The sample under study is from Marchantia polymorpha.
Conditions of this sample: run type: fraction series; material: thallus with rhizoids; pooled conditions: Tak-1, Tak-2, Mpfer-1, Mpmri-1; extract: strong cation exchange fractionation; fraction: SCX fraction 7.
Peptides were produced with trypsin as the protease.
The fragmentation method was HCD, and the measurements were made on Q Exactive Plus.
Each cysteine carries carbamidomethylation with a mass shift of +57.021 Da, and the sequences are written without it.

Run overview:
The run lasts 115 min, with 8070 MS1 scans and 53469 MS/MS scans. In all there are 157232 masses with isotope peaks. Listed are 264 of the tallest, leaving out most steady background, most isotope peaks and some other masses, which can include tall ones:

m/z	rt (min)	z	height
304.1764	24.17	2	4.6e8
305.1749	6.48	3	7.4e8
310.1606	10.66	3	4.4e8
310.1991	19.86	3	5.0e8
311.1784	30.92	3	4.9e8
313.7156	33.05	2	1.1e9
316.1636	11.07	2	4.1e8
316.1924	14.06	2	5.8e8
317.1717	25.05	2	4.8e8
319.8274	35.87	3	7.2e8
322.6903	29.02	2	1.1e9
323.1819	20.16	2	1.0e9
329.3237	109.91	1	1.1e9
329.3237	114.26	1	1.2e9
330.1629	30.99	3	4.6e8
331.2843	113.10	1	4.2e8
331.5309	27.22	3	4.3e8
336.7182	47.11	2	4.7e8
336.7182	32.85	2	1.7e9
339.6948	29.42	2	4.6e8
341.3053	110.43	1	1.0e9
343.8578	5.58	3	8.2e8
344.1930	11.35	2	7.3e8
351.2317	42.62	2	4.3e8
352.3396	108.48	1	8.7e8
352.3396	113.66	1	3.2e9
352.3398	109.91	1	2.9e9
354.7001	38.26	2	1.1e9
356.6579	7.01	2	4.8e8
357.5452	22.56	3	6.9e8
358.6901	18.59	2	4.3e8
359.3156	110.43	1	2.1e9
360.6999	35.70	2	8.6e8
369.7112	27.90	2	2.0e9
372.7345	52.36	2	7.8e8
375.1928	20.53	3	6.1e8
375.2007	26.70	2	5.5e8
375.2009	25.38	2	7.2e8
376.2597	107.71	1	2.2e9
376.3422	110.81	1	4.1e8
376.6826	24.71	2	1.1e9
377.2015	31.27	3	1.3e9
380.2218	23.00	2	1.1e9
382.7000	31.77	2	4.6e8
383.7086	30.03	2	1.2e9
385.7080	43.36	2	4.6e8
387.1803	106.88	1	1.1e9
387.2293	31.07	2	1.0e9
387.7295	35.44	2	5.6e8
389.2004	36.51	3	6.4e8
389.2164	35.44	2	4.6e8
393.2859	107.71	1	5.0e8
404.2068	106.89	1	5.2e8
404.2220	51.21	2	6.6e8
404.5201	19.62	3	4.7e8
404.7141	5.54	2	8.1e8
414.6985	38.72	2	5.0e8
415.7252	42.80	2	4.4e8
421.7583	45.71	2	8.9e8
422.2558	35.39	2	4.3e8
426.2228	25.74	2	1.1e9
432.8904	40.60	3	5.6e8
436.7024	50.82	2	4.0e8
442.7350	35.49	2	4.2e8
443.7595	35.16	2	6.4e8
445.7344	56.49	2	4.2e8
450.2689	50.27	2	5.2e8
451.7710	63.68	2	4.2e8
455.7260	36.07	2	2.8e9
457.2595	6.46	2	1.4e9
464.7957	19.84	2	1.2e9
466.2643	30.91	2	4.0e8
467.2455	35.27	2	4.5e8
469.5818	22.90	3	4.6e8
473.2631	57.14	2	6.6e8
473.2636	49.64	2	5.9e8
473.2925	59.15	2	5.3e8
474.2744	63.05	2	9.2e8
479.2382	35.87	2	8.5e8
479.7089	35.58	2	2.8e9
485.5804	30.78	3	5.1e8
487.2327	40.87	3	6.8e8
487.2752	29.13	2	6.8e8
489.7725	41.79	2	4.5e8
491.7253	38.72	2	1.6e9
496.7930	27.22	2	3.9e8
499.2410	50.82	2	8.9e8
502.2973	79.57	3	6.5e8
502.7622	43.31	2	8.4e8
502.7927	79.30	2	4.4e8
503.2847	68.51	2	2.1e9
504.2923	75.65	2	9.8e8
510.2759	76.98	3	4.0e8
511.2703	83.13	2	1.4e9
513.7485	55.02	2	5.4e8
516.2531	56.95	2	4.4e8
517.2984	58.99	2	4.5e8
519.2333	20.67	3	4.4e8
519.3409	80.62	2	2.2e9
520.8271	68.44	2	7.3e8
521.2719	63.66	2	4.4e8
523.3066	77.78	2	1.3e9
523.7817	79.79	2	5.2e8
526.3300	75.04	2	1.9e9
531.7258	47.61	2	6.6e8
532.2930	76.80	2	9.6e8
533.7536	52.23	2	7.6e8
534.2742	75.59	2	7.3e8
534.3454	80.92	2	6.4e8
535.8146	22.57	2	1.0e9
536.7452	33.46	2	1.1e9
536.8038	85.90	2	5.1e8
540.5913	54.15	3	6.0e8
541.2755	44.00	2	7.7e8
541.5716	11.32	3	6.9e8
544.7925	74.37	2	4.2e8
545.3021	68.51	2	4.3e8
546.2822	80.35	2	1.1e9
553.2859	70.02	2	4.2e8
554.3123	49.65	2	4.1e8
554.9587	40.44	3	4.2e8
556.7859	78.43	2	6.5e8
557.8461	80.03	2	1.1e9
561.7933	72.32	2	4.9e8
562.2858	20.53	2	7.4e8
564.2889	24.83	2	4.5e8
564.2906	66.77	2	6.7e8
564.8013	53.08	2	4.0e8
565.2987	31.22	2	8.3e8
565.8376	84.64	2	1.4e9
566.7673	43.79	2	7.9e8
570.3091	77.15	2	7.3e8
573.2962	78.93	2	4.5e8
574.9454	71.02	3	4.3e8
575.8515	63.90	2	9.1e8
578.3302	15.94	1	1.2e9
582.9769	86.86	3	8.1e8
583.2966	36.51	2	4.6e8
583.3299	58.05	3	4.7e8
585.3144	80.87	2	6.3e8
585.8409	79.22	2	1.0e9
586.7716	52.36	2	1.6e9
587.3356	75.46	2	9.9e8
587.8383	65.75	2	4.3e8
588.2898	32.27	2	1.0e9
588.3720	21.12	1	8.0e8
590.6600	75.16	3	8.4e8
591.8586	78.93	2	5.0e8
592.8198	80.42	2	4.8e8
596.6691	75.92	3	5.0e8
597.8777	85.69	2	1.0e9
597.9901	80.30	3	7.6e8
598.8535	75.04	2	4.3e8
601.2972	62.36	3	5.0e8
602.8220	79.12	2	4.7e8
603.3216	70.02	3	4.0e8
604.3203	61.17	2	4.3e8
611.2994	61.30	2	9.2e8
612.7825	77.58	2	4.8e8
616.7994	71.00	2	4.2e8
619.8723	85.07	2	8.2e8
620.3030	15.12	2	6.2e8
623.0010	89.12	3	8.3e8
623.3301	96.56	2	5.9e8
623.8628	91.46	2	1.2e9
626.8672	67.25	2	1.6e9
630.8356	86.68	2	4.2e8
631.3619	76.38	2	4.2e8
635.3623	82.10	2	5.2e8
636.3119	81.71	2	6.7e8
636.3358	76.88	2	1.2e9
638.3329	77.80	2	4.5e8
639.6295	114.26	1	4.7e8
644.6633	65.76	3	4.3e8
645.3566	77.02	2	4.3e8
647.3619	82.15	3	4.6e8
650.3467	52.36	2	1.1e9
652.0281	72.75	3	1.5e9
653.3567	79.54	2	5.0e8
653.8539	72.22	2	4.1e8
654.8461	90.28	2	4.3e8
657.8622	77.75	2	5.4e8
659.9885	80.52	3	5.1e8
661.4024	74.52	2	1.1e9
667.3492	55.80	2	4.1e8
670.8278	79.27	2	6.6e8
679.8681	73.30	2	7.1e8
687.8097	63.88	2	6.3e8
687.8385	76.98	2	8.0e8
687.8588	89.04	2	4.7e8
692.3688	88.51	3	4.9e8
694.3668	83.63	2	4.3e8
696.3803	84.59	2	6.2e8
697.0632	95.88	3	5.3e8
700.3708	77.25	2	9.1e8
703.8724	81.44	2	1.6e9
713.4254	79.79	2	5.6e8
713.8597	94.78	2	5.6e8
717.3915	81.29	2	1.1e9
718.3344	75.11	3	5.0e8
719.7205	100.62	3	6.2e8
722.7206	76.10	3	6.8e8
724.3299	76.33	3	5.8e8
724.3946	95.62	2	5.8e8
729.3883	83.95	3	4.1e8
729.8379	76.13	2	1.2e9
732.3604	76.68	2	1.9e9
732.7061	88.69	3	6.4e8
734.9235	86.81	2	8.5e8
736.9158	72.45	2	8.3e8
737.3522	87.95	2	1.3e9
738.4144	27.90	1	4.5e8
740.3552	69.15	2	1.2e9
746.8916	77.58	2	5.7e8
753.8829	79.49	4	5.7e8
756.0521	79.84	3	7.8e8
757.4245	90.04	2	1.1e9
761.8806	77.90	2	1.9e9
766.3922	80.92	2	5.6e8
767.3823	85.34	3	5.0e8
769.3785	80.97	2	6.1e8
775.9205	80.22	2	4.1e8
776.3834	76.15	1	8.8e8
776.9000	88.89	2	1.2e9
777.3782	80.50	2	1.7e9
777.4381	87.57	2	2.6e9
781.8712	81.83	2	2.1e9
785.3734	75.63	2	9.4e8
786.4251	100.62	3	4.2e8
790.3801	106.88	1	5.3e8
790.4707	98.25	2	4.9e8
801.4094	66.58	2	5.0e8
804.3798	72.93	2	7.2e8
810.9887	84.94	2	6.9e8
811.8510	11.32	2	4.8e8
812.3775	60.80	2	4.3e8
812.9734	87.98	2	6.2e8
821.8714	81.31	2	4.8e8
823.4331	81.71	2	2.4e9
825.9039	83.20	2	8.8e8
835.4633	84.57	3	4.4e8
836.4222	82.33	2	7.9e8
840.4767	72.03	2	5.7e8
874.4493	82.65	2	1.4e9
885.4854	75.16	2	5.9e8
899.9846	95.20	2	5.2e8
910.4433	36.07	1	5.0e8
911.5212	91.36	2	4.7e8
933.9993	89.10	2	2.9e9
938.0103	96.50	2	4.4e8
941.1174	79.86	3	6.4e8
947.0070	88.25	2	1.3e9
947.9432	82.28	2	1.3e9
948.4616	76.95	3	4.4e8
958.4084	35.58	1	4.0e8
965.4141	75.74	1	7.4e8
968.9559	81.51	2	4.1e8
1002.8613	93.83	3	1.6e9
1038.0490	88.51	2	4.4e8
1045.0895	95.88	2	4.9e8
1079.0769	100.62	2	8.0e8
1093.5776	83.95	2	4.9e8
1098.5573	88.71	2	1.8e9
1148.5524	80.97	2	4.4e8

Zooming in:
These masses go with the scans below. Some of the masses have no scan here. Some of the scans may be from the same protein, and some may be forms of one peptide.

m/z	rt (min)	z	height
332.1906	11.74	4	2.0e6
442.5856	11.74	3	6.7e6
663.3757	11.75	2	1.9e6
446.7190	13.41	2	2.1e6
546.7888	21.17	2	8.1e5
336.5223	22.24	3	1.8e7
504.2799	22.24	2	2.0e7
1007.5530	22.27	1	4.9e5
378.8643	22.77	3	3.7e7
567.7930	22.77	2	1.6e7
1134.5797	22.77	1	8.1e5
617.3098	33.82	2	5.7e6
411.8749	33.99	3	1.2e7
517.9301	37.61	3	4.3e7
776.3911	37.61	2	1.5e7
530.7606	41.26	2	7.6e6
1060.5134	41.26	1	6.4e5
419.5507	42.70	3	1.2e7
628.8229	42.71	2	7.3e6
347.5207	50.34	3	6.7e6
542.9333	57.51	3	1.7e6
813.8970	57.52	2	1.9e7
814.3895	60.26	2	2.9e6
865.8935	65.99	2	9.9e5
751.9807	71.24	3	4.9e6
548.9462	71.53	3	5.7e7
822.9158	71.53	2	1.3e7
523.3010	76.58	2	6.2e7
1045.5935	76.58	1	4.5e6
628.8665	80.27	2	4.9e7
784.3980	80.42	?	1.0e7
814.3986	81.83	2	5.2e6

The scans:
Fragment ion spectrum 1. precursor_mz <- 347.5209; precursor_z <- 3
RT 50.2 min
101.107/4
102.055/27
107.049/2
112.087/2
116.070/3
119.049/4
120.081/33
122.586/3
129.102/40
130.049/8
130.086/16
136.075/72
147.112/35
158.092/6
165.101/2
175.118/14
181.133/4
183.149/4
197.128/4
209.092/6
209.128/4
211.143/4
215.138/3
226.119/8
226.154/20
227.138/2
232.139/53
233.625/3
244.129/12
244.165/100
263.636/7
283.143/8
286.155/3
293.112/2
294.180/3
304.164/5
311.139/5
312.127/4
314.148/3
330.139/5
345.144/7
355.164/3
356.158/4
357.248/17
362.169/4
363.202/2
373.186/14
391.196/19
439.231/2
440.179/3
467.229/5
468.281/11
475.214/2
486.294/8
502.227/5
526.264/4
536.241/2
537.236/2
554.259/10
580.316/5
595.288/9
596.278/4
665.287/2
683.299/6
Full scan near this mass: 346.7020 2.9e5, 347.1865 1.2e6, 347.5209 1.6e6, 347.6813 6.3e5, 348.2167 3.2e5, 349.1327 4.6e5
Possible identities:
1) DKFYELPK picked at isotope +1 (confidence 99%)
Protein: HP domain-containing protein (Mp_1g24640, A0AAF6ATW4)
Explained peaks: imm(K) (101.11); imm(E) (102.06); imm(F) (120.08); y2 2+ (122.59); y1-H2O (129.10); y1-NH3 (130.09); imm(Y) (136.08); y1 (147.11); internal-LP-CO (183.15); internal-LP (211.14); b2-H2O (226.12); y2-H2O (226.15); y2-NH3 (227.14); b2 (244.13); y2 (244.17); internal-FY-CO (283.14); internal-YE (293.11); internal-FY (311.14); y3 (357.25); a3 (363.20); b3-H2O (373.19); b3 (391.20); internal-KFY (439.23); internal-FYE (440.18); y4-H2O (468.28); y4 (486.29); a4 (526.26); b4-NH3 (537.24); b4 (554.26); b5-H2O (665.29); b5 (683.30)

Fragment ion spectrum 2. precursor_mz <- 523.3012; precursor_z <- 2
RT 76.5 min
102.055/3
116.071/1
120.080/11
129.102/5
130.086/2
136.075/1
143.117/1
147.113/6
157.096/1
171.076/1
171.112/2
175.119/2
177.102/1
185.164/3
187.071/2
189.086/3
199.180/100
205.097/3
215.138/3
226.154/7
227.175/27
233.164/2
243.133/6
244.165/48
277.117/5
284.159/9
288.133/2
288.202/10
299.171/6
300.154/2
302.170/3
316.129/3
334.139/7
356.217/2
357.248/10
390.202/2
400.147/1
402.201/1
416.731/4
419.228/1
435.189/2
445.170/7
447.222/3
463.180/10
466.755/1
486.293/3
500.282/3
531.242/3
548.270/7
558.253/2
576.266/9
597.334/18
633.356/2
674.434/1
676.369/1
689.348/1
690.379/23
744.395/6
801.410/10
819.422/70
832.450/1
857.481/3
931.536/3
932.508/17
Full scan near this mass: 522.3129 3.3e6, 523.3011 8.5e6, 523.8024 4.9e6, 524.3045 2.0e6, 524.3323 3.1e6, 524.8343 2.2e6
Possible identities:
1) IIEGFELPK (confidence 99%)
Protein: HP domain-containing protein (Mp_1g24640, A0AAF6ATW4)
Explained peaks: imm(E) (102.06); imm(F) (120.08); y1-H2O (129.10); y1-NH3 (130.09); y1 (147.11); internal-GF-CO (177.10); internal-EG (187.07); a2 (199.18); internal-GF (205.10); internal-IE-CO (215.14); y2-H2O (226.15); b2 (227.18); internal-IE (243.13); y2 (244.17); internal-FE (277.12); internal-IEG (300.15); internal-EGF-H2O (316.13); internal-EGF (334.14); b3 (356.22); y3 (357.25); internal-FEL (390.20); internal-IEGF (447.22); internal-EGFE (463.18); y8 2+ (466.76); y4 (486.29); y5 (633.36); b6 (689.35); y6 (690.38); y7-H2O (801.41); y7 (819.42); y8 (932.51)
Probable co-eluting peptide: TSLFPPDIR (2+), giving y1 (175.12); b2 (189.09); y2 (288.20); b3 (302.17); y4 (500.28); y5 (597.33); y7 (857.48)

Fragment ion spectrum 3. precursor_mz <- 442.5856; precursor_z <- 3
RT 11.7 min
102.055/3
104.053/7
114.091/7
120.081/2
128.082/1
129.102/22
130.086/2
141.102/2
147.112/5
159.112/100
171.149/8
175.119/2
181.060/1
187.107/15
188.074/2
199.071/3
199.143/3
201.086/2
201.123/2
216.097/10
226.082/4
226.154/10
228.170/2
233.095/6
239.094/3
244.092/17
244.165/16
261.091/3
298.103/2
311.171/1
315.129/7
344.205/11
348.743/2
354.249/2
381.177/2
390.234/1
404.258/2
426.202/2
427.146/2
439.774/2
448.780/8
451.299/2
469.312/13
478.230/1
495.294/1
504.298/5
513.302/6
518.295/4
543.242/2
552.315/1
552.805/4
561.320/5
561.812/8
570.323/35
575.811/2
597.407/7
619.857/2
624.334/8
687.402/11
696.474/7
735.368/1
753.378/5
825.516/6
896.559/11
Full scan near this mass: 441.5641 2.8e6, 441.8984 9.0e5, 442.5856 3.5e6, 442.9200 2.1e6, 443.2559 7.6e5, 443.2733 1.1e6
Possible identities:
1) SVNEAEVKPKPK (confidence 99%)
Protein: Uncharacterized protein (AXG93_2318s1240, A0A176VNZ6)
Explained peaks: imm(E) (102.06); y1-H2O (129.10); y1-NH3 (130.09); y1 (147.11); a2 (159.11); b2 (187.11); internal-EA (201.09); internal-NE-CO (216.10); internal-NE-H2O (226.08); y2-H2O (226.15); internal-VK (228.17); internal-NE (244.09); y2 (244.17); internal-NEA (315.13); y6 2+ (348.74); y3-H2O (354.25); y7-H2O 2+ (404.26); y8-H2O 2+ (439.77); y8 2+ (448.78); y4-H2O (451.30); y4 (469.31); y9-H2O 2+ (504.30); y9 2+ (513.30); y10-H2O 2+ (561.32); y10-NH3 2+ (561.81); y10 2+ (570.32); y5 (597.41); y11 2+ (619.86); y6 (696.47); y7 (825.52); y8 (896.56)

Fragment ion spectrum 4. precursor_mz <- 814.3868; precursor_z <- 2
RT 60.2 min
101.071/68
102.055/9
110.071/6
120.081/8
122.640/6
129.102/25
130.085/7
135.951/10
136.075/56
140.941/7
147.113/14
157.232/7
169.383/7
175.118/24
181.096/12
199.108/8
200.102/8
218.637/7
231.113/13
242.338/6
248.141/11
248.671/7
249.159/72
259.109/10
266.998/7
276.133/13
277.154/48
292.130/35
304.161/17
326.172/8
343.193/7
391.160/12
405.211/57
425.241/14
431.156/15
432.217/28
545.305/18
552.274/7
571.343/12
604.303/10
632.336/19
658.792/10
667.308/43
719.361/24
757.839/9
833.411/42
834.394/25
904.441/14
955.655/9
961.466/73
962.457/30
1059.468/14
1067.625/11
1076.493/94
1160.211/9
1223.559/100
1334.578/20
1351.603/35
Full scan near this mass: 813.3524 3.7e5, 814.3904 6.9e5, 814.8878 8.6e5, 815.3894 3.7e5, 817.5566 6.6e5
Possible identities:
1) IYQFN(deam)GANSSIQER (confidence 98%)
Protein: HP domain-containing protein (Mp_1g24640, A0AAF6ATW4)
Explained peaks: imm(Q) (101.07); imm(E) (102.06); imm(F) (120.08); imm(Y) (136.08); y1 (175.12); internal-QF-CO (248.14); a2 (249.16); internal-QF (276.13); b2 (277.15); internal-YQ (292.13); y2 (304.16); internal-QFN(deam) (391.16); b3 (405.21); y3 (432.22); y4 (545.31); b4 (552.27); y5 (632.34); b5 (667.31); y6 (719.36); y13 2+ (757.84); y7 (833.41); y8 (904.44); y9 (961.47); y10-NH3 (1059.47); y10 (1076.49); y11 (1223.56); y12-NH3 (1334.58); y12 (1351.60)

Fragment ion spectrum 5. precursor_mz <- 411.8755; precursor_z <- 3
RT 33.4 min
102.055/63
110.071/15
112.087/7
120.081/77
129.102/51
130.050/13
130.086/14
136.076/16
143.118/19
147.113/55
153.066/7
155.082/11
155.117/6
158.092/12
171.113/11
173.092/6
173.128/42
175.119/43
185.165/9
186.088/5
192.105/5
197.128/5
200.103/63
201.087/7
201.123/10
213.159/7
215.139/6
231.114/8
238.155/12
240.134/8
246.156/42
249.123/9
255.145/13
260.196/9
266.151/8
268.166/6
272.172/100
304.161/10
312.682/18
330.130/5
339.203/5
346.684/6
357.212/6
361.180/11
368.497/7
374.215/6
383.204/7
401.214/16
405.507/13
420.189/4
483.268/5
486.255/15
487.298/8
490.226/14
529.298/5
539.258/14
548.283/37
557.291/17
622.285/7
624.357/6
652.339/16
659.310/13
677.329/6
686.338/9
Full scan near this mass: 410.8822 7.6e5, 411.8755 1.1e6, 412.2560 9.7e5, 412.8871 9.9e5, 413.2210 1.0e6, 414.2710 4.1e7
Possible identities:
1) KVEEAEFEPR (confidence 99%)
Protein: HP domain-containing protein (Mp_1g24640, A0AAF6ATW4)
Explained peaks: imm(E) (102.06); imm(R-NH3) (112.09); imm(F) (120.08); y1-NH3 (158.09); y1 (175.12); y3-H2O 2+ (192.11); y2-NH3 (255.15); y2 (272.17); internal-EEA (330.13); b3-H2O (339.20); b3 (357.21); y3-H2O (383.20); y3 (401.21); b4 (486.26); a5 (529.30); y4 (548.28); b5 (557.29); y5-H2O (659.31); y5 (677.33); b6 (686.34)

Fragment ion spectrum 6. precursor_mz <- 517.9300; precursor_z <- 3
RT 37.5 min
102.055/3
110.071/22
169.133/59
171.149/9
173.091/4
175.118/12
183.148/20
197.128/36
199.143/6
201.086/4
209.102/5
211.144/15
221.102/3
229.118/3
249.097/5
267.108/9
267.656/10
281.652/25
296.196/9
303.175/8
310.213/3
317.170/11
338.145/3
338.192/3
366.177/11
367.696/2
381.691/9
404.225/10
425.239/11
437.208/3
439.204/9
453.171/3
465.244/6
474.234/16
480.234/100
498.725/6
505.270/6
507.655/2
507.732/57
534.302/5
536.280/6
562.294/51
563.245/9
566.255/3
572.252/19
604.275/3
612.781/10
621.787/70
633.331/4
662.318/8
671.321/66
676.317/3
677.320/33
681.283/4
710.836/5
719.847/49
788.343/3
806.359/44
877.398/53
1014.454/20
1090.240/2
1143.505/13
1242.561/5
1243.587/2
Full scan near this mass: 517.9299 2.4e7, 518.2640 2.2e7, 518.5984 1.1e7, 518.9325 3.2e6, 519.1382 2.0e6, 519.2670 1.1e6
Possible identities:
1) LPVVEHAEDGTTQR (confidence 99%)
Protein: HP domain-containing protein (Mp_1g24640, A0AAF6ATW4)
Explained peaks: imm(E) (102.06); imm(H) (110.07); internal-PV-CO (169.13); internal-VV-CO (171.15); internal-AE-CO (173.09); y1 (175.12); a2 (183.15); internal-PV (197.13); internal-VV (199.14); internal-AE (201.09); internal-HA (209.10); b2 (211.14); internal-VE (229.12); internal-EH-H2O (249.10); internal-EH (267.11); y5 2+ (281.65); internal-PVV (296.20); y2 (303.18); b3 (310.21); internal-EHA (338.15); b6 2+ (338.19); internal-VEH (366.18); y3 (404.23); internal-PVVE (425.24); y8 2+ (439.20); internal-HAED (453.17); internal-VVEH (465.24); y13 3+ (480.23); y9-H2O 2+ (498.73); y4 (505.27); y9 2+ (507.73); y5 (562.29); y10-H2O 2+ (563.25); y10 2+ (572.25); y11-H2O 2+ (612.78); y11 2+ (621.79); internal-PVVEHA (633.33); y12-H2O 2+ (662.32); y12 2+ (671.32); y6 (677.32); y13-H2O 2+ (710.84); y13 2+ (719.85); y7-H2O (788.34); y7 (806.36); y8 (877.40); y9 (1014.45); y10 (1143.51); y11 (1242.56)

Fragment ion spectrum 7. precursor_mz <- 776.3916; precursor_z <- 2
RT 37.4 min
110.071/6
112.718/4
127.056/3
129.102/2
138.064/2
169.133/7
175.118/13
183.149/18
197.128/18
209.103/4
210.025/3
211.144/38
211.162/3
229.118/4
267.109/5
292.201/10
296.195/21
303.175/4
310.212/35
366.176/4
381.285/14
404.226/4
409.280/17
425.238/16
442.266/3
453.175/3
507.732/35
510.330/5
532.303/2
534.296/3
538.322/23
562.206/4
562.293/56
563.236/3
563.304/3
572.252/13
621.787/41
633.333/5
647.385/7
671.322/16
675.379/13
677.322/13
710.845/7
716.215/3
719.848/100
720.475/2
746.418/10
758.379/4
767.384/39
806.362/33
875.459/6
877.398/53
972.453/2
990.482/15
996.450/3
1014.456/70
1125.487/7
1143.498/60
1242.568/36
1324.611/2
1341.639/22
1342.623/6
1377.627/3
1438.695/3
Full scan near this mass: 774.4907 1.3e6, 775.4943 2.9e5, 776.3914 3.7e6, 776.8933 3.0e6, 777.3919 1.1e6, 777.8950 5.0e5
Same neutral mass as scan 6, in a different charge state and at about the same time. Recurring here: scan 6's y9, y9 2+, y10, y10 2+, y11, y11 2+, y12 2+ and y13 2+.
Possible identities:
1) LPVVEHAEDGTTQR (confidence 99%)
Protein: HP domain-containing protein (Mp_1g24640, A0AAF6ATW4)
Explained peaks: imm(H) (110.07); internal-PV-CO (169.13); y1 (175.12); a2 (183.15); internal-PV (197.13); internal-HA (209.10); b2 (211.14); internal-VE (229.12); internal-EH (267.11); b3-H2O (292.20); internal-PVV (296.20); y2 (303.18); b3 (310.21); internal-VEH (366.18); a4 (381.29); y3 (404.23); b4 (409.28); internal-PVVE (425.24); internal-HAED (453.18); y9 2+ (507.73); a5 (510.33); b5 (538.32); y5 (562.29); y10 2+ (572.25); y11 2+ (621.79); internal-PVVEHA (633.33); a6 (647.39); y12 2+ (671.32); b6 (675.38); y6 (677.32); y13-H2O 2+ (710.85); y13 2+ (719.85); b7 (746.42); prec-H2O 2+ (767.38); y7 (806.36); b8 (875.46); y8 (877.40); b9 (990.48); y9-H2O (996.45); y9 (1014.46); y10-H2O (1125.49); y10 (1143.50); y11 (1242.57); y12-NH3 (1324.61); y12 (1341.64); y13 (1438.70)

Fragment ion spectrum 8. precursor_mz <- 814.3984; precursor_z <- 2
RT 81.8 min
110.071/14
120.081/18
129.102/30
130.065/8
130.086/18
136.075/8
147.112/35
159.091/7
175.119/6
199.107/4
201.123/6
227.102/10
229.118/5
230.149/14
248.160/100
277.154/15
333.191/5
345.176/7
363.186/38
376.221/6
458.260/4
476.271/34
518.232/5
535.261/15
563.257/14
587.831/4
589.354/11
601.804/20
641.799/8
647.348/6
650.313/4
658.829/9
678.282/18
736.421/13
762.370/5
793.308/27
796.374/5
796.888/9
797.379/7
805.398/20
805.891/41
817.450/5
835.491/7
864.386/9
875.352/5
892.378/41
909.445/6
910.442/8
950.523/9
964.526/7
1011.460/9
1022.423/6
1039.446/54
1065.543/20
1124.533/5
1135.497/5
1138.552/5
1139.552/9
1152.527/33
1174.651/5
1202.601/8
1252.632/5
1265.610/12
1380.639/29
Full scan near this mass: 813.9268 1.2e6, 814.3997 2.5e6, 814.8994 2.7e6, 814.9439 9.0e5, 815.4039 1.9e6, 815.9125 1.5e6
Possible identities:
1) (pyro)-QSLNHDDVFILDTK (confidence 99%)
Protein: HP domain-containing protein (Mp_1g24640, A0AAF6ATW4)
Explained peaks: imm(H) (110.07); imm(F) (120.08); y1-H2O (129.10); y1-NH3 (130.09); y1 (147.11); internal-SL (201.12); internal-LD (229.12); y2-H2O (230.15); y2 (248.16); y3-H2O (345.18); y3 (363.19); y4-H2O (458.26); y4 (476.27); a5 (535.26); b5 (563.26); y5 (589.35); y10 2+ (601.80); y11-NH3 2+ (650.31); y11 2+ (658.83); b6 (678.28); y6 (736.42); b7 (793.31); prec-H2O 2+ (805.40); prec-NH3 2+ (805.89); y7 (835.49); a8 (864.39); b8-NH3 (875.35); b8 (892.38); y8 (950.52); b9-NH3 (1022.42); b9 (1039.45); y9 (1065.54); a10 (1124.53); b10-NH3 (1135.50); b10 (1152.53); y10 (1202.60); b11 (1265.61); b12 (1380.64)

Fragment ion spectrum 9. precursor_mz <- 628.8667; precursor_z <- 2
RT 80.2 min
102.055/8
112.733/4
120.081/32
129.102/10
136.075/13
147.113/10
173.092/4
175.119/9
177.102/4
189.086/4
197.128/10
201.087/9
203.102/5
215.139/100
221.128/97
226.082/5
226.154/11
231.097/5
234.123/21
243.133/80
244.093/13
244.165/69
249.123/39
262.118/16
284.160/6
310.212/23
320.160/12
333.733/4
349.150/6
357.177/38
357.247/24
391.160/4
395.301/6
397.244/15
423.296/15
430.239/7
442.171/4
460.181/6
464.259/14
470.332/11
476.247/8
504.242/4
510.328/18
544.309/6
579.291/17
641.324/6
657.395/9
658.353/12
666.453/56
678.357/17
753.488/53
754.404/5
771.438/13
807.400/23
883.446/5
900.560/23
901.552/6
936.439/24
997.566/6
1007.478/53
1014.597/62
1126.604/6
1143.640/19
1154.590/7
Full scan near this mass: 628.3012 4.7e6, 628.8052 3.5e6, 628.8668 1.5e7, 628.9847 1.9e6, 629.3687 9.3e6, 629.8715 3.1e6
Possible identities:
1) IENFSPVLLPK (confidence 99%)
Protein: HP domain-containing protein (Mp_1g24640, A0AAF6ATW4)
Explained peaks: imm(E) (102.06); imm(F) (120.08); y1-H2O (129.10); y1 (147.11); internal-PV (197.13); a2 (215.14); internal-EN-H2O (226.08); y2-H2O (226.15); internal-NF-CO (234.12); b2 (243.13); internal-EN (244.09); y2 (244.17); internal-NF (262.12); internal-SPV (284.16); internal-PVL (310.21); y6 2+ (333.73); internal-NFS (349.15); b3 (357.18); y3 (357.25); internal-ENF (391.16); internal-SPVL (397.24); internal-PVLL (423.30); y4 (470.33); a4 (476.25); b4 (504.24); y6 (666.45); y7 (753.49); b8-NH3 (883.45); y8 (900.56); y9-NH3 (997.57); y9 (1014.60); y10-NH3 (1126.60); y10 (1143.64)

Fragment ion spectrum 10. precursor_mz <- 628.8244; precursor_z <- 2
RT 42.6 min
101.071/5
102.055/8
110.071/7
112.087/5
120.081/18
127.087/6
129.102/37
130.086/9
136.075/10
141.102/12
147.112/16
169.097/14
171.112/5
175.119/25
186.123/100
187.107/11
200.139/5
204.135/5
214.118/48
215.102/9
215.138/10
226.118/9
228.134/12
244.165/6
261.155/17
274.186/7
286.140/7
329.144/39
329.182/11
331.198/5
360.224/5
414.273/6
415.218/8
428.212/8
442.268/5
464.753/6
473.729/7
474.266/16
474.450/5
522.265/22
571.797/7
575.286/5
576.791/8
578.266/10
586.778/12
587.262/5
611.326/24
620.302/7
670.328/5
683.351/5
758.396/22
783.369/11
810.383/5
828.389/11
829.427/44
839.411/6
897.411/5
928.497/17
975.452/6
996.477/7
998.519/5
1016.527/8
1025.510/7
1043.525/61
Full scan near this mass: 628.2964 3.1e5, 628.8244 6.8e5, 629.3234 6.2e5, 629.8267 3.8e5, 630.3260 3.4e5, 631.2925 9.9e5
Possible identities:
1) NVDVAFHNVGGK (confidence 99%)
Protein: HP domain-containing protein (Mp_1g24640, A0AAF6ATW4)
Explained peaks: imm(H) (110.07); imm(F) (120.08); y1-H2O (129.10); y1-NH3 (130.09); y1 (147.11); internal-VA (171.11); a2 (186.12); y2-NH3 (187.11); y2 (204.14); b2 (214.12); internal-VD (215.10); y3 (261.16); internal-DVA (286.14); b3 (329.14); y4 (360.22); y8 2+ (415.22); b4 (428.21); y9 2+ (464.75); y5 (474.27); y10 2+ (522.27); y11 2+ (571.80); y6 (611.33); prec-NH3 2+ (620.30); y7 (758.40); b7 (783.37); y8 (829.43); b8 (897.41); y9 (928.50); b9 (996.48); y10-H2O (1025.51); y10 (1043.53)

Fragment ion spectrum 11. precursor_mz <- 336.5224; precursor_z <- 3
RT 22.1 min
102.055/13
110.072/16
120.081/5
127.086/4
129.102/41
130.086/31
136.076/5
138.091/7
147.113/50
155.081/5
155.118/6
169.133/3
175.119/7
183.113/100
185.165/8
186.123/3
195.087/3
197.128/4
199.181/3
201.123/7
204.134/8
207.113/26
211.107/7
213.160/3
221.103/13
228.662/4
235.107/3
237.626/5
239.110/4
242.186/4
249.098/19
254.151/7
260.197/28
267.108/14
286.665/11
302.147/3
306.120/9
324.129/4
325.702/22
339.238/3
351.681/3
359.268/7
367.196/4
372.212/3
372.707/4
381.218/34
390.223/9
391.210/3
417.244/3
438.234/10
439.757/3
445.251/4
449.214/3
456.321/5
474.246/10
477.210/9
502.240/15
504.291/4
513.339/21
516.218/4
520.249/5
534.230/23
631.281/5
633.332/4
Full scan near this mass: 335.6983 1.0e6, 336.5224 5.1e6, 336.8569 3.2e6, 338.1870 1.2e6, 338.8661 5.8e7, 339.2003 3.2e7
Possible identities:
1) EVEHGPVLK (confidence 99%)
Protein: HP domain-containing protein (Mp_1g24640, A0AAF6ATW4)
Explained peaks: a1 (102.06); imm(H) (110.07); internal-GP-CO (127.09); y1-H2O (129.10); y1-NH3 (130.09); y1 (147.11); internal-GP (155.08); internal-PV-CO (169.13); internal-VL-CO (185.17); internal-HG (195.09); internal-PV (197.13); a2 (201.12); b2-H2O (211.11); internal-VL (213.16); y4 2+ (228.66); b4-H2O 2+ (239.11); y2-H2O (242.19); internal-EH-H2O (249.10); internal-GPV (254.15); y2 (260.20); internal-EH (267.11); internal-EHG-H2O (306.12); internal-EHG (324.13); y6 2+ (325.70); y3 (359.27); y7-H2O 2+ (381.22); y7 2+ (390.22); internal-HGPV (391.21); y8 2+ (439.76); y4 (456.32); b4-H2O (477.21); y5 (513.34); b5-H2O (534.23); b6-H2O (631.28)

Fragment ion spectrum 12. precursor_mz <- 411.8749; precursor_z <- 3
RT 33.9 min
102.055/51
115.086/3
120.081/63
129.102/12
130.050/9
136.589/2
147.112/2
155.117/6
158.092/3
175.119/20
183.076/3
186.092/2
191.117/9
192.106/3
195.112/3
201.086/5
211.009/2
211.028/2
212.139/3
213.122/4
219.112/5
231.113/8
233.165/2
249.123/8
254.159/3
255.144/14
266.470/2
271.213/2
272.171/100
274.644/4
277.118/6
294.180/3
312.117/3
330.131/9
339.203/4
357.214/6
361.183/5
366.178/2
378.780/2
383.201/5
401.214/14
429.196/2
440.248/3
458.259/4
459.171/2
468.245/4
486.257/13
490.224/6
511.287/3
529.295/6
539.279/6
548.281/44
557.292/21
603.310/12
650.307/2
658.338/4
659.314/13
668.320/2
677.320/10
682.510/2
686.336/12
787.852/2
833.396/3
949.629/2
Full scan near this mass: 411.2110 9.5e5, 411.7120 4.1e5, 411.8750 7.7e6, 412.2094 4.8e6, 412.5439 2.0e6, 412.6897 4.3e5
The same precursor as scan 5. Shared peaks include scan 5's b4, b5, b6, y1, y2, y3, y4 and y5.
Possible identities:
1) KVEEAEFEPR (confidence 99%)
Protein: HP domain-containing protein (Mp_1g24640, A0AAF6ATW4)
Explained peaks: imm(E) (102.06); imm(F) (120.08); y2 2+ (136.59); y1-NH3 (158.09); y1 (175.12); internal-EA-H2O (183.08); y3-H2O 2+ (192.11); internal-EA (201.09); internal-EF-CO (249.12); y2-H2O (254.16); y2-NH3 (255.14); y2 (272.17); y4 2+ (274.64); internal-EF (277.12); internal-EEA-H2O (312.12); internal-EEA (330.13); b3-H2O (339.20); b3 (357.21); y3-H2O (383.20); y3 (401.21); internal-VEEA (429.20); a4 (458.26); internal-EEAE (459.17); b4-H2O (468.25); b4 (486.26); a5 (529.30); b5-H2O (539.28); y4 (548.28); b5 (557.29); a6 (658.34); y5-H2O (659.31); b6-H2O (668.32); y5 (677.32); b6 (686.34); b7 (833.40)

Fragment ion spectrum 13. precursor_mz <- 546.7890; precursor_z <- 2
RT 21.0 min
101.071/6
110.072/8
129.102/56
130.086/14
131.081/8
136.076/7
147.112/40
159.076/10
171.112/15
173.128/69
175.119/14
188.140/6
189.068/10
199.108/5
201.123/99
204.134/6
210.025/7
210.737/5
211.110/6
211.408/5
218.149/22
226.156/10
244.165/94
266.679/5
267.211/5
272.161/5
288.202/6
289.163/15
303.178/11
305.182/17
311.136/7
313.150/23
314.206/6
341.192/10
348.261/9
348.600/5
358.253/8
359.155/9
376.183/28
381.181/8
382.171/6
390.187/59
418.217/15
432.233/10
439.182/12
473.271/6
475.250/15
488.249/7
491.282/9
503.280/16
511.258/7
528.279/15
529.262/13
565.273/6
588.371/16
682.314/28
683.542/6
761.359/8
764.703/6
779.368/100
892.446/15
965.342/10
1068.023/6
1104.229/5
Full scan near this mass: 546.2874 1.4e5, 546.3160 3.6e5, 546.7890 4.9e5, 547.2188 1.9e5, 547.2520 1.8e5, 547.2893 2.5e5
Possible identities:
1) TVIPPEDHGK (confidence 99%)
Protein: HP domain-containing protein (Mp_1g24640, A0AAF6ATW4)
Explained peaks: imm(H) (110.07); y1-H2O (129.10); y1-NH3 (130.09); y1 (147.11); a2 (173.13); b2 (201.12); y2 (204.13); b3 (314.21); y3 (341.19); y7-H2O 2+ (381.18); y7 2+ (390.19); internal-PPED (439.18); y6 (682.31); y7-H2O (761.36); y7 (779.37); y8 (892.45)

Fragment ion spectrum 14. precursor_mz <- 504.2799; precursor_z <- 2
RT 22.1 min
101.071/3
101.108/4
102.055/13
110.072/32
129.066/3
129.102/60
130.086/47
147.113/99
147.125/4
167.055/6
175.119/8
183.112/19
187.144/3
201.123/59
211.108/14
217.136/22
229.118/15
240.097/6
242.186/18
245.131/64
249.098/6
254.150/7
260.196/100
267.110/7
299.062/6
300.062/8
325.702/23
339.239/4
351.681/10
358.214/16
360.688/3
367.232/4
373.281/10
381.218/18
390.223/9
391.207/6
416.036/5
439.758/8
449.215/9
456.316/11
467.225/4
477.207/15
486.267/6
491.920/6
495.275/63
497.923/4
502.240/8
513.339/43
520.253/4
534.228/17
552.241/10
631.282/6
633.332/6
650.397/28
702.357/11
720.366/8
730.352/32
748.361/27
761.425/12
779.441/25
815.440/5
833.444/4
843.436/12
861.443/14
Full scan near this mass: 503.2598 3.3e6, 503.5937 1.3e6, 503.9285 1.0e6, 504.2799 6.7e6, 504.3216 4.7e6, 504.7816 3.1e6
Same neutral mass as scan 11, in a different charge state and at about the same time. The peaks in common include that scan's y1, y2, y4, y5, y6 2+, y7 2+ and y8 2+.
Possible identities:
1) EVEHGPVLK (confidence 99%)
Protein: HP domain-containing protein (Mp_1g24640, A0AAF6ATW4)
Explained peaks: imm(K) (101.11); a1 (102.06); imm(H) (110.07); y1-H2O (129.10); y1-NH3 (130.09); y1 (147.11); a2 (201.12); b2-H2O (211.11); b2 (229.12); y2-H2O (242.19); internal-EH-H2O (249.10); internal-GPV (254.15); y2 (260.20); internal-EH (267.11); y6 2+ (325.70); internal-GPVL (367.23); y7-H2O 2+ (381.22); y7 2+ (390.22); internal-HGPV (391.21); y8 2+ (439.76); y4 (456.32); b4-H2O (477.21); prec-H2O 2+ (495.28); y5 (513.34); b5-H2O (534.23); b5 (552.24); b6-H2O (631.28); y6 (650.40); a7 (720.37); b7-H2O (730.35); b7 (748.36); y7-H2O (761.43); y7 (779.44); b8-H2O (843.44); b8 (861.44)

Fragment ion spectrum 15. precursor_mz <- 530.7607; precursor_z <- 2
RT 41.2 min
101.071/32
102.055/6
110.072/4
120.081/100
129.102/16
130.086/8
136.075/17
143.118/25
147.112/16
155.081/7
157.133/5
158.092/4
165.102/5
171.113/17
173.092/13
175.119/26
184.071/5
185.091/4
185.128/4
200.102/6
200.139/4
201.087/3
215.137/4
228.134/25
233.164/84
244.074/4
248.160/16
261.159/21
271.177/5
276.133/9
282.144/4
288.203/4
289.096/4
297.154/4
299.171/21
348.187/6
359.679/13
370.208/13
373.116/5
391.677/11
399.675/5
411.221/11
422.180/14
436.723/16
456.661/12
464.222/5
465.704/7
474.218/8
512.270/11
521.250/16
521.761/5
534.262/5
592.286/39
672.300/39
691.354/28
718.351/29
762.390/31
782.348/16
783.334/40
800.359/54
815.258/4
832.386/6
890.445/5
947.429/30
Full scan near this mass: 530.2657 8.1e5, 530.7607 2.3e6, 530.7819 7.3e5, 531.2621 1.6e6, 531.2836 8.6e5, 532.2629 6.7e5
Possible identities:
1) LFQCTYTK (confidence 99%)
Protein: HP domain-containing protein (Mp_1g24640, A0AAF6ATW4)
Explained peaks: imm(Q) (101.07); imm(F) (120.08); y1-H2O (129.10); y1-NH3 (130.09); imm(Y) (136.08); y1 (147.11); a2 (233.16); y2 (248.16); b2 (261.16); internal-FQ (276.13); internal-QC (289.10); y6-H2O 2+ (391.68); y3 (411.22); y7-NH3 2+ (465.70); y7 2+ (474.22); y4 (512.27); y5 (672.30); y6-H2O (782.35); y6-NH3 (783.33); y6 (800.36); y7 (947.43)
Probable co-eluting peptide: GLQAVAVSCR (2+), giving b2 (171.11); y1 (175.12); b3 (299.17); b4 (370.21); y3 (422.18); y4 (521.25); y5 (592.29); y6 (691.35); y7 (762.39); y8 (890.45)

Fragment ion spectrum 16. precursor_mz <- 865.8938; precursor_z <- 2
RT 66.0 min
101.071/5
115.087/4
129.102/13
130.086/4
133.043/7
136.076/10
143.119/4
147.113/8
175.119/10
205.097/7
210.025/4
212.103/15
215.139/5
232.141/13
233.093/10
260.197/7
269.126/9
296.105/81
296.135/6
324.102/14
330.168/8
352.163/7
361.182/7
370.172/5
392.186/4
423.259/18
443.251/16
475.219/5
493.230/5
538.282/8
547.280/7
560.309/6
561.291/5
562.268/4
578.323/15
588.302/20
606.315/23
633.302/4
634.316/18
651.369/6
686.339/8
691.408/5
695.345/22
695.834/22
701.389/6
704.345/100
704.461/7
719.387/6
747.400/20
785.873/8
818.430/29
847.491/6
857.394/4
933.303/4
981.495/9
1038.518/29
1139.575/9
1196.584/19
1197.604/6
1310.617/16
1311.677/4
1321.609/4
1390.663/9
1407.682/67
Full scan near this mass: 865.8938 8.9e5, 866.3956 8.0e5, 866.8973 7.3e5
Possible identities:
1) CYPNGTGYALSSVEGR (confidence 99%)
Protein: Uncharacterized protein (AXG93_2318s1240, A0A176VNZ6)
Explained peaks: a1 (133.04); imm(Y) (136.08); y1 (175.12); internal-PN (212.10); y2 (232.14); internal-PNG (269.13); a2 (296.11); b2 (324.10); y3 (361.18); internal-PNGT (370.17); y5 (547.28); y11-H2O 2+ (561.29); y6 (634.32); y14-H2O 2+ (695.35); y14-NH3 2+ (695.83); y14 2+ (704.35); y7 (747.40); y15 2+ (785.87); y8 (818.43); prec-NH3 2+ (857.39); y9 (981.50); y10 (1038.52); y11 (1139.58); y12 (1196.58); y13 (1310.62); y14-NH3 (1390.66); y14 (1407.68)

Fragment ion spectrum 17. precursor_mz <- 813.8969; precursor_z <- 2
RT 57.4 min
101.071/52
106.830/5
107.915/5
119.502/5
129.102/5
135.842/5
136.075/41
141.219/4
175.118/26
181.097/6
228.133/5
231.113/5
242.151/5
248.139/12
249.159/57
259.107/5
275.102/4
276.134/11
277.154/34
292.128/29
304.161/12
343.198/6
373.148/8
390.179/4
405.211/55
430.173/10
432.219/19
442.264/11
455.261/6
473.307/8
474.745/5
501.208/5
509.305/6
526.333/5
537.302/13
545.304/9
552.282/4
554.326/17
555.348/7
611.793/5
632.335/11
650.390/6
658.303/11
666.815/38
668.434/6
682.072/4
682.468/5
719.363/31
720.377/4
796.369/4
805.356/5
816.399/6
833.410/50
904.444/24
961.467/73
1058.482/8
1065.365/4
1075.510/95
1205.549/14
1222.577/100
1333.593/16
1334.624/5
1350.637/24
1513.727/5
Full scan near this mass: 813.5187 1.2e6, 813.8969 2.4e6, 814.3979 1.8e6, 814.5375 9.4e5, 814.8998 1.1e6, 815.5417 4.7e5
Compared with scan 4, the neutral mass is about 0.98 Da lighter. The peaks in common include scan 4's y2, y3, y4, y5, y6, y7, y8 and y9. Shifted by that mass: scan 4's y10 to 1075.51, y11 to 1222.58, y12 to 1350.64.
Possible identities:
1) IYQFNGANSSIQER (confidence 99%)
Protein: HP domain-containing protein (Mp_1g24640, A0AAF6ATW4)
Explained peaks: imm(Q) (101.07); imm(Y) (136.08); y1 (175.12); internal-IQ (242.15); internal-QF-CO (248.14); a2 (249.16); internal-QF (276.13); b2 (277.15); internal-YQ (292.13); y2 (304.16); internal-QFN (390.18); b3 (405.21); y3 (432.22); y4 (545.30); b4 (552.28); y11 2+ (611.79); y5 (632.34); y12-H2O 2+ (666.82); y6 (719.36); y7 (833.41); y8 (904.44); y9 (961.47); y10-NH3 (1058.48); y10 (1075.51); y11-NH3 (1205.55); y11 (1222.58); y12 (1350.64)

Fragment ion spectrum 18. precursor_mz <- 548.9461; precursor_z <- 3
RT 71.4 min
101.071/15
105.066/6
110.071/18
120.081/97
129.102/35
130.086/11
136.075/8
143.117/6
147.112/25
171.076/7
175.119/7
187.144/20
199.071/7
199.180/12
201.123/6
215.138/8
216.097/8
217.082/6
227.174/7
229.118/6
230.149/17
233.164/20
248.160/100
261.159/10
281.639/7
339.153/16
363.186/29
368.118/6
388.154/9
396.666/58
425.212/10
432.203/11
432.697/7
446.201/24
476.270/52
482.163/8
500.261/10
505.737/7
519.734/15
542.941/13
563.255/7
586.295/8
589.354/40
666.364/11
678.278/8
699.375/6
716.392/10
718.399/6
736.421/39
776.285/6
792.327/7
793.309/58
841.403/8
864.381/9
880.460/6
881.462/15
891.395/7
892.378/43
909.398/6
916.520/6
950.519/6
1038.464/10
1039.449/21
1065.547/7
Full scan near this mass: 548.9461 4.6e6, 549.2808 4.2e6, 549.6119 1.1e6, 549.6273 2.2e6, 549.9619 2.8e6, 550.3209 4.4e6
Relative to scan 8, the neutral mass is about 17.03 Da heavier. Shared peaks include scan 8's y1, y2, y3, y4, y5, y6, y8 and y9. Shifted by that mass: scan 8's b8 to 909.40.
Possible identities:
1) QSLNHDDVFILDTK (confidence 99%)
Protein: HP domain-containing protein (Mp_1g24640, A0AAF6ATW4)
Explained peaks: a1 (101.07); imm(H) (110.07); imm(F) (120.08); y1-H2O (129.10); y1-NH3 (130.09); y1 (147.11); b2-NH3 (199.07); internal-IL-CO (199.18); internal-SL (201.12); b2 (216.10); internal-DT (217.08); internal-IL (227.17); internal-LD (229.12); y2-H2O (230.15); internal-FI-CO (233.16); y2 (248.16); internal-FI (261.16); b5-H2O 2+ (281.64); b6-H2O 2+ (339.15); y3 (363.19); internal-HDD (368.12); b7-H2O 2+ (396.67); b4-H2O (425.21); b8-H2O 2+ (446.20); y4 (476.27); internal-NHDD (482.16); b9-H2O 2+ (519.73); prec-H2O 3+ (542.94); b5-NH3 (563.26); y5 (589.35); b6-NH3 (678.28); y6 (736.42); b7-H2O (792.33); b7-NH3 (793.31); b8-H2O (891.40); b8-NH3 (892.38); b8 (909.40); y8 (950.52); b9-H2O (1038.46); b9-NH3 (1039.45); y9 (1065.55)

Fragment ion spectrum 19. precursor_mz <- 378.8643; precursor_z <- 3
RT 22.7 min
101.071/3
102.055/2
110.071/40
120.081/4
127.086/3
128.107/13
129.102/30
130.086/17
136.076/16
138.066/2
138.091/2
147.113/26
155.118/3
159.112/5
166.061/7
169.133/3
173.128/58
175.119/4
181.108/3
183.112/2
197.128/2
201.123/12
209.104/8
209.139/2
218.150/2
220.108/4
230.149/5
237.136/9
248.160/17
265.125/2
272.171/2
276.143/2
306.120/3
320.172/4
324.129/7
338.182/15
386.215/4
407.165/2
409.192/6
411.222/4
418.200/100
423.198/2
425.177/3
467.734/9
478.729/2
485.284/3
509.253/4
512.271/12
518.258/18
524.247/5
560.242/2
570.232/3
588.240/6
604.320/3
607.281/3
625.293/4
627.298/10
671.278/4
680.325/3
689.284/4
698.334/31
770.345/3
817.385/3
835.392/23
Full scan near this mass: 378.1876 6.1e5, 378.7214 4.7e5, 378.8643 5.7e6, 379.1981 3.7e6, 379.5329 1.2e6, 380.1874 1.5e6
Possible identities:
1) VTVHADTYTK (confidence 99%)
Protein: HP domain-containing protein (Mp_1g24640, A0AAF6ATW4)
Explained peaks: imm(H) (110.07); y1-H2O (129.10); y1-NH3 (130.09); imm(Y) (136.08); y1 (147.11); a2 (173.13); internal-HA-CO (181.11); b2-H2O (183.11); b2 (201.12); internal-HA (209.10); internal-VH-CO (209.14); y2-H2O (230.15); internal-VH (237.14); y2 (248.16); internal-TVH-H2O (320.17); internal-HAD (324.13); internal-TVH (338.18); y7-H2O 2+ (409.19); y3 (411.22); y7 2+ (418.20); internal-VHAD (423.20); internal-HADT (425.18); y8 2+ (467.73); y9-H2O 2+ (509.25); y4 (512.27); y9 2+ (518.26); y5 (627.30); y6-H2O (680.33); y6 (698.33); y7-H2O (817.39); y7 (835.39)

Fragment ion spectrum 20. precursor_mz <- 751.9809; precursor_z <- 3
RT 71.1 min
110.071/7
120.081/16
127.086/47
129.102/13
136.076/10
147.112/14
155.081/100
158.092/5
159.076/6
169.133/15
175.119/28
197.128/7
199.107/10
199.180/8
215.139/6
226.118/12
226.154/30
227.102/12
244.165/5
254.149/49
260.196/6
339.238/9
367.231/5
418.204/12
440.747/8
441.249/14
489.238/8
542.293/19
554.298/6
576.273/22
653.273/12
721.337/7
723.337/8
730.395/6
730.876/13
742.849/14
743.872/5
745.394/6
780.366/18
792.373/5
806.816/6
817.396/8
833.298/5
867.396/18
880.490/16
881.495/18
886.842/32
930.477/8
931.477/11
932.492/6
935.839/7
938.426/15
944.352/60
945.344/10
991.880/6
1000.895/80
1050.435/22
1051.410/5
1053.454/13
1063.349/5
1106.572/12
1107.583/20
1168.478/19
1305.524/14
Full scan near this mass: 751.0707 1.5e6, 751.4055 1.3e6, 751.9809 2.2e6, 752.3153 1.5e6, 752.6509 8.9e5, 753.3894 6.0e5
Possible identities:
1) GPVLDCCFHDDASGFSAGADR (confidence 99%)
Protein: Uncharacterized protein (AXG93_2318s1240, A0A176VNZ6)
Explained peaks: imm(H) (110.07); imm(F) (120.08); a2 (127.09); b2 (155.08); y1-NH3 (158.09); internal-AS (159.08); internal-PV-CO (169.13); y1 (175.12); internal-PV (197.13); a3 (226.15); b3 (254.15); a4 (339.24); b4 (367.23); y4 (418.20); y5 (489.24); y6 (576.27); y13 2+ (653.27); y7 (723.34); y8 (780.37); y15 2+ (806.82); y9 (867.40); y16 2+ (886.84); y17-NH3 2+ (935.84); y10 (938.43); y17 2+ (944.35); y18-H2O 2+ (991.88); y18 2+ (1000.90); y19 2+ (1050.44); y11 (1053.45); y12 (1168.48); y13 (1305.52)

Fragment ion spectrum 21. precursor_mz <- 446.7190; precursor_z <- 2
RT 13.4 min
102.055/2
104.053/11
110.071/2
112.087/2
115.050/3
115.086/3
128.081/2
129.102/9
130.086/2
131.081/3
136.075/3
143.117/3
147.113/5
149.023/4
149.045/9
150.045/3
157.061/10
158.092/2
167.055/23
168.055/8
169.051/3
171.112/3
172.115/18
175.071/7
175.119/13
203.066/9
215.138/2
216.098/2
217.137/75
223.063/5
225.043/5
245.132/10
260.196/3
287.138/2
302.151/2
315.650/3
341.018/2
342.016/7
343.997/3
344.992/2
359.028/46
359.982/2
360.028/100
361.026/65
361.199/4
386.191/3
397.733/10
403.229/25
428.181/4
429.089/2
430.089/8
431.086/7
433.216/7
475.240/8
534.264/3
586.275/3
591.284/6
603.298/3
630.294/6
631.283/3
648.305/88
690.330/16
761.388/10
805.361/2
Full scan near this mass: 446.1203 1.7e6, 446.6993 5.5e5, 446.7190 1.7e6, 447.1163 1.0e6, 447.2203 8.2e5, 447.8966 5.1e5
Possible identities:
1) MIGGTGGSGR (confidence 95%)
Protein: Uncharacterized protein (AXG93_2318s1240, A0A176VNZ6)
Explained peaks: imm(M) (104.05); imm(R-NH3) (112.09); y1-NH3 (158.09); y1 (175.12); internal-GGT (216.10); a2 (217.14); b2 (245.13); y7-H2O 2+ (287.14); b3 (302.15); y8-H2O 2+ (315.65); y5 (433.22); y6 (534.26); y7 (591.28); y8-H2O (630.29); y8-NH3 (631.28); y8 (648.31); y9 (761.39)
Probable co-eluting peptide: SDSQNWR (2+), giving b2 (203.07); y2 (361.20); y3 (475.24); y4 (603.30); y5 (690.33); y6 (805.36)

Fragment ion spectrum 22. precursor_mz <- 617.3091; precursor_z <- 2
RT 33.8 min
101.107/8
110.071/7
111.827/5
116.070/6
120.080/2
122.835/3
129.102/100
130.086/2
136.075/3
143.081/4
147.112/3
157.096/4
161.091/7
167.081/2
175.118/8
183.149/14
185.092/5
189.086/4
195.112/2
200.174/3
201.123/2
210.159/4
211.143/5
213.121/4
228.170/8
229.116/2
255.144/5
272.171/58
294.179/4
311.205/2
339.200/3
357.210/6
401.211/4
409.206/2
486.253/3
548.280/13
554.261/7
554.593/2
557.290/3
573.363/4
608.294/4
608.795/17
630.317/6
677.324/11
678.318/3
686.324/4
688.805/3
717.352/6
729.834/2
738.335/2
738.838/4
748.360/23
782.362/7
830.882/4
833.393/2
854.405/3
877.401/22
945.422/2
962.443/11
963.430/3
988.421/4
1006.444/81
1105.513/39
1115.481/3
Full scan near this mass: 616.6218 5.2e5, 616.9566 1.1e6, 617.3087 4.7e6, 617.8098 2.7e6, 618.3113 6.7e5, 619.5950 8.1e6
The same neutral mass as scan 12, at another charge and at about the same time. Recurring here: that scan's b4, b5, b7, y1, y2, y3, y4 and y5.
Possible identities:
1) KVEEAEFEPR (confidence 99%)
Protein: HP domain-containing protein (Mp_1g24640, A0AAF6ATW4)
Explained peaks: a1 (101.11); imm(F) (120.08); y1 (175.12); a2 (200.17); internal-VE-CO (201.12); b2-H2O (210.16); b2-NH3 (211.14); b2 (228.17); internal-VE (229.12); y2-NH3 (255.14); y2 (272.17); b3-H2O (339.20); b3 (357.21); y3 (401.21); b4 (486.25); y4 (548.28); b5 (557.29); prec-NH3 2+ (608.80); y5 (677.32); y6 (748.36); b7 (833.39); y7 (877.40); b8-NH3 (945.42); b8 (962.44); y8 (1006.44); y9 (1105.51)

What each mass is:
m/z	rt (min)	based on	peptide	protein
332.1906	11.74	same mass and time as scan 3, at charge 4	SVNEAEVKPKPK	Uncharacterized protein (A0A176VNZ6)
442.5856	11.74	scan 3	SVNEAEVKPKPK	Uncharacterized protein (A0A176VNZ6)
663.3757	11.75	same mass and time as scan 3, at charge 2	SVNEAEVKPKPK	Uncharacterized protein (A0A176VNZ6)
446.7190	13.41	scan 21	MIGGTGGSGR	Uncharacterized protein (A0A176VNZ6)
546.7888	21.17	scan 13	TVIPPEDHGK	HP domain-containing protein (A0AAF6ATW4)
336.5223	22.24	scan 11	EVEHGPVLK	HP domain-containing protein (A0AAF6ATW4)
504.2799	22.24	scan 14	EVEHGPVLK	HP domain-containing protein (A0AAF6ATW4)
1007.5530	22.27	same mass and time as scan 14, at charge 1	EVEHGPVLK	HP domain-containing protein (A0AAF6ATW4)
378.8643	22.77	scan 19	VTVHADTYTK	HP domain-containing protein (A0AAF6ATW4)
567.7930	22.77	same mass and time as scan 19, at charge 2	VTVHADTYTK	HP domain-containing protein (A0AAF6ATW4)
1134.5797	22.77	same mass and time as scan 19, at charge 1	VTVHADTYTK	HP domain-containing protein (A0AAF6ATW4)
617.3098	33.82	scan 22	KVEEAEFEPR	HP domain-containing protein (A0AAF6ATW4)
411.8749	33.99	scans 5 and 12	KVEEAEFEPR	HP domain-containing protein (A0AAF6ATW4)
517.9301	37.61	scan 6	LPVVEHAEDGTTQR	HP domain-containing protein (A0AAF6ATW4)
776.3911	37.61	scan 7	LPVVEHAEDGTTQR	HP domain-containing protein (A0AAF6ATW4)
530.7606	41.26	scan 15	LFQCTYTK	HP domain-containing protein (A0AAF6ATW4)
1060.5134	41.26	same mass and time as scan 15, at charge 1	LFQCTYTK	HP domain-containing protein (A0AAF6ATW4)
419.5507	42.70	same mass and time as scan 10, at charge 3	NVDVAFHNVGGK	HP domain-containing protein (A0AAF6ATW4)
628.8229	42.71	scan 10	NVDVAFHNVGGK	HP domain-containing protein (A0AAF6ATW4)
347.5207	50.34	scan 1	DKFYELPK picked at isotope +1	HP domain-containing protein (A0AAF6ATW4)
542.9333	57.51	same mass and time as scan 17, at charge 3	IYQFNGANSSIQER	HP domain-containing protein (A0AAF6ATW4)
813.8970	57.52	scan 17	IYQFNGANSSIQER	HP domain-containing protein (A0AAF6ATW4)
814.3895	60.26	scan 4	IYQFN(deam)GANSSIQER	HP domain-containing protein (A0AAF6ATW4)
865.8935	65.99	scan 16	CYPNGTGYALSSVEGR	Uncharacterized protein (A0A176VNZ6)
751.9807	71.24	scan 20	GPVLDCCFHDDASGFSAGADR	Uncharacterized protein (A0A176VNZ6)
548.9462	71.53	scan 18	QSLNHDDVFILDTK	HP domain-containing protein (A0AAF6ATW4)
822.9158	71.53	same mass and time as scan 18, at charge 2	QSLNHDDVFILDTK	HP domain-containing protein (A0AAF6ATW4)
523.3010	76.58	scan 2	IIEGFELPK	HP domain-containing protein (A0AAF6ATW4)
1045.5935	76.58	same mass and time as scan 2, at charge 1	IIEGFELPK	HP domain-containing protein (A0AAF6ATW4)
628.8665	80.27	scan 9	IENFSPVLLPK	HP domain-containing protein (A0AAF6ATW4)
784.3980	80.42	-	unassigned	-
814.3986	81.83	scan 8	(pyro)-QSLNHDDVFILDTK	HP domain-containing protein (A0AAF6ATW4)

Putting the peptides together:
- Scans 1, 2, 4, 5, 6, 7, 8, 9, 10, 11, 12, 13, 14, 15, 17, 18, 19 and 22: 12 peptides of HP domain-containing protein (Mp_1g24640, A0AAF6ATW4). These scans cover residues 7-18, 26-36, 131-140, 160-173, 176-189, 291-299, 355-363, 433-442, 637-644, 737-746, 756-769 and 914-921 of its 934 residues.
- Scans 3, 16, 20 and 21: 4 peptides of Uncharacterized protein (AXG93_2318s1240, A0A176VNZ6). These scans cover residues 1-10, 59-79, 189-204 and 317-328 of its 333 residues.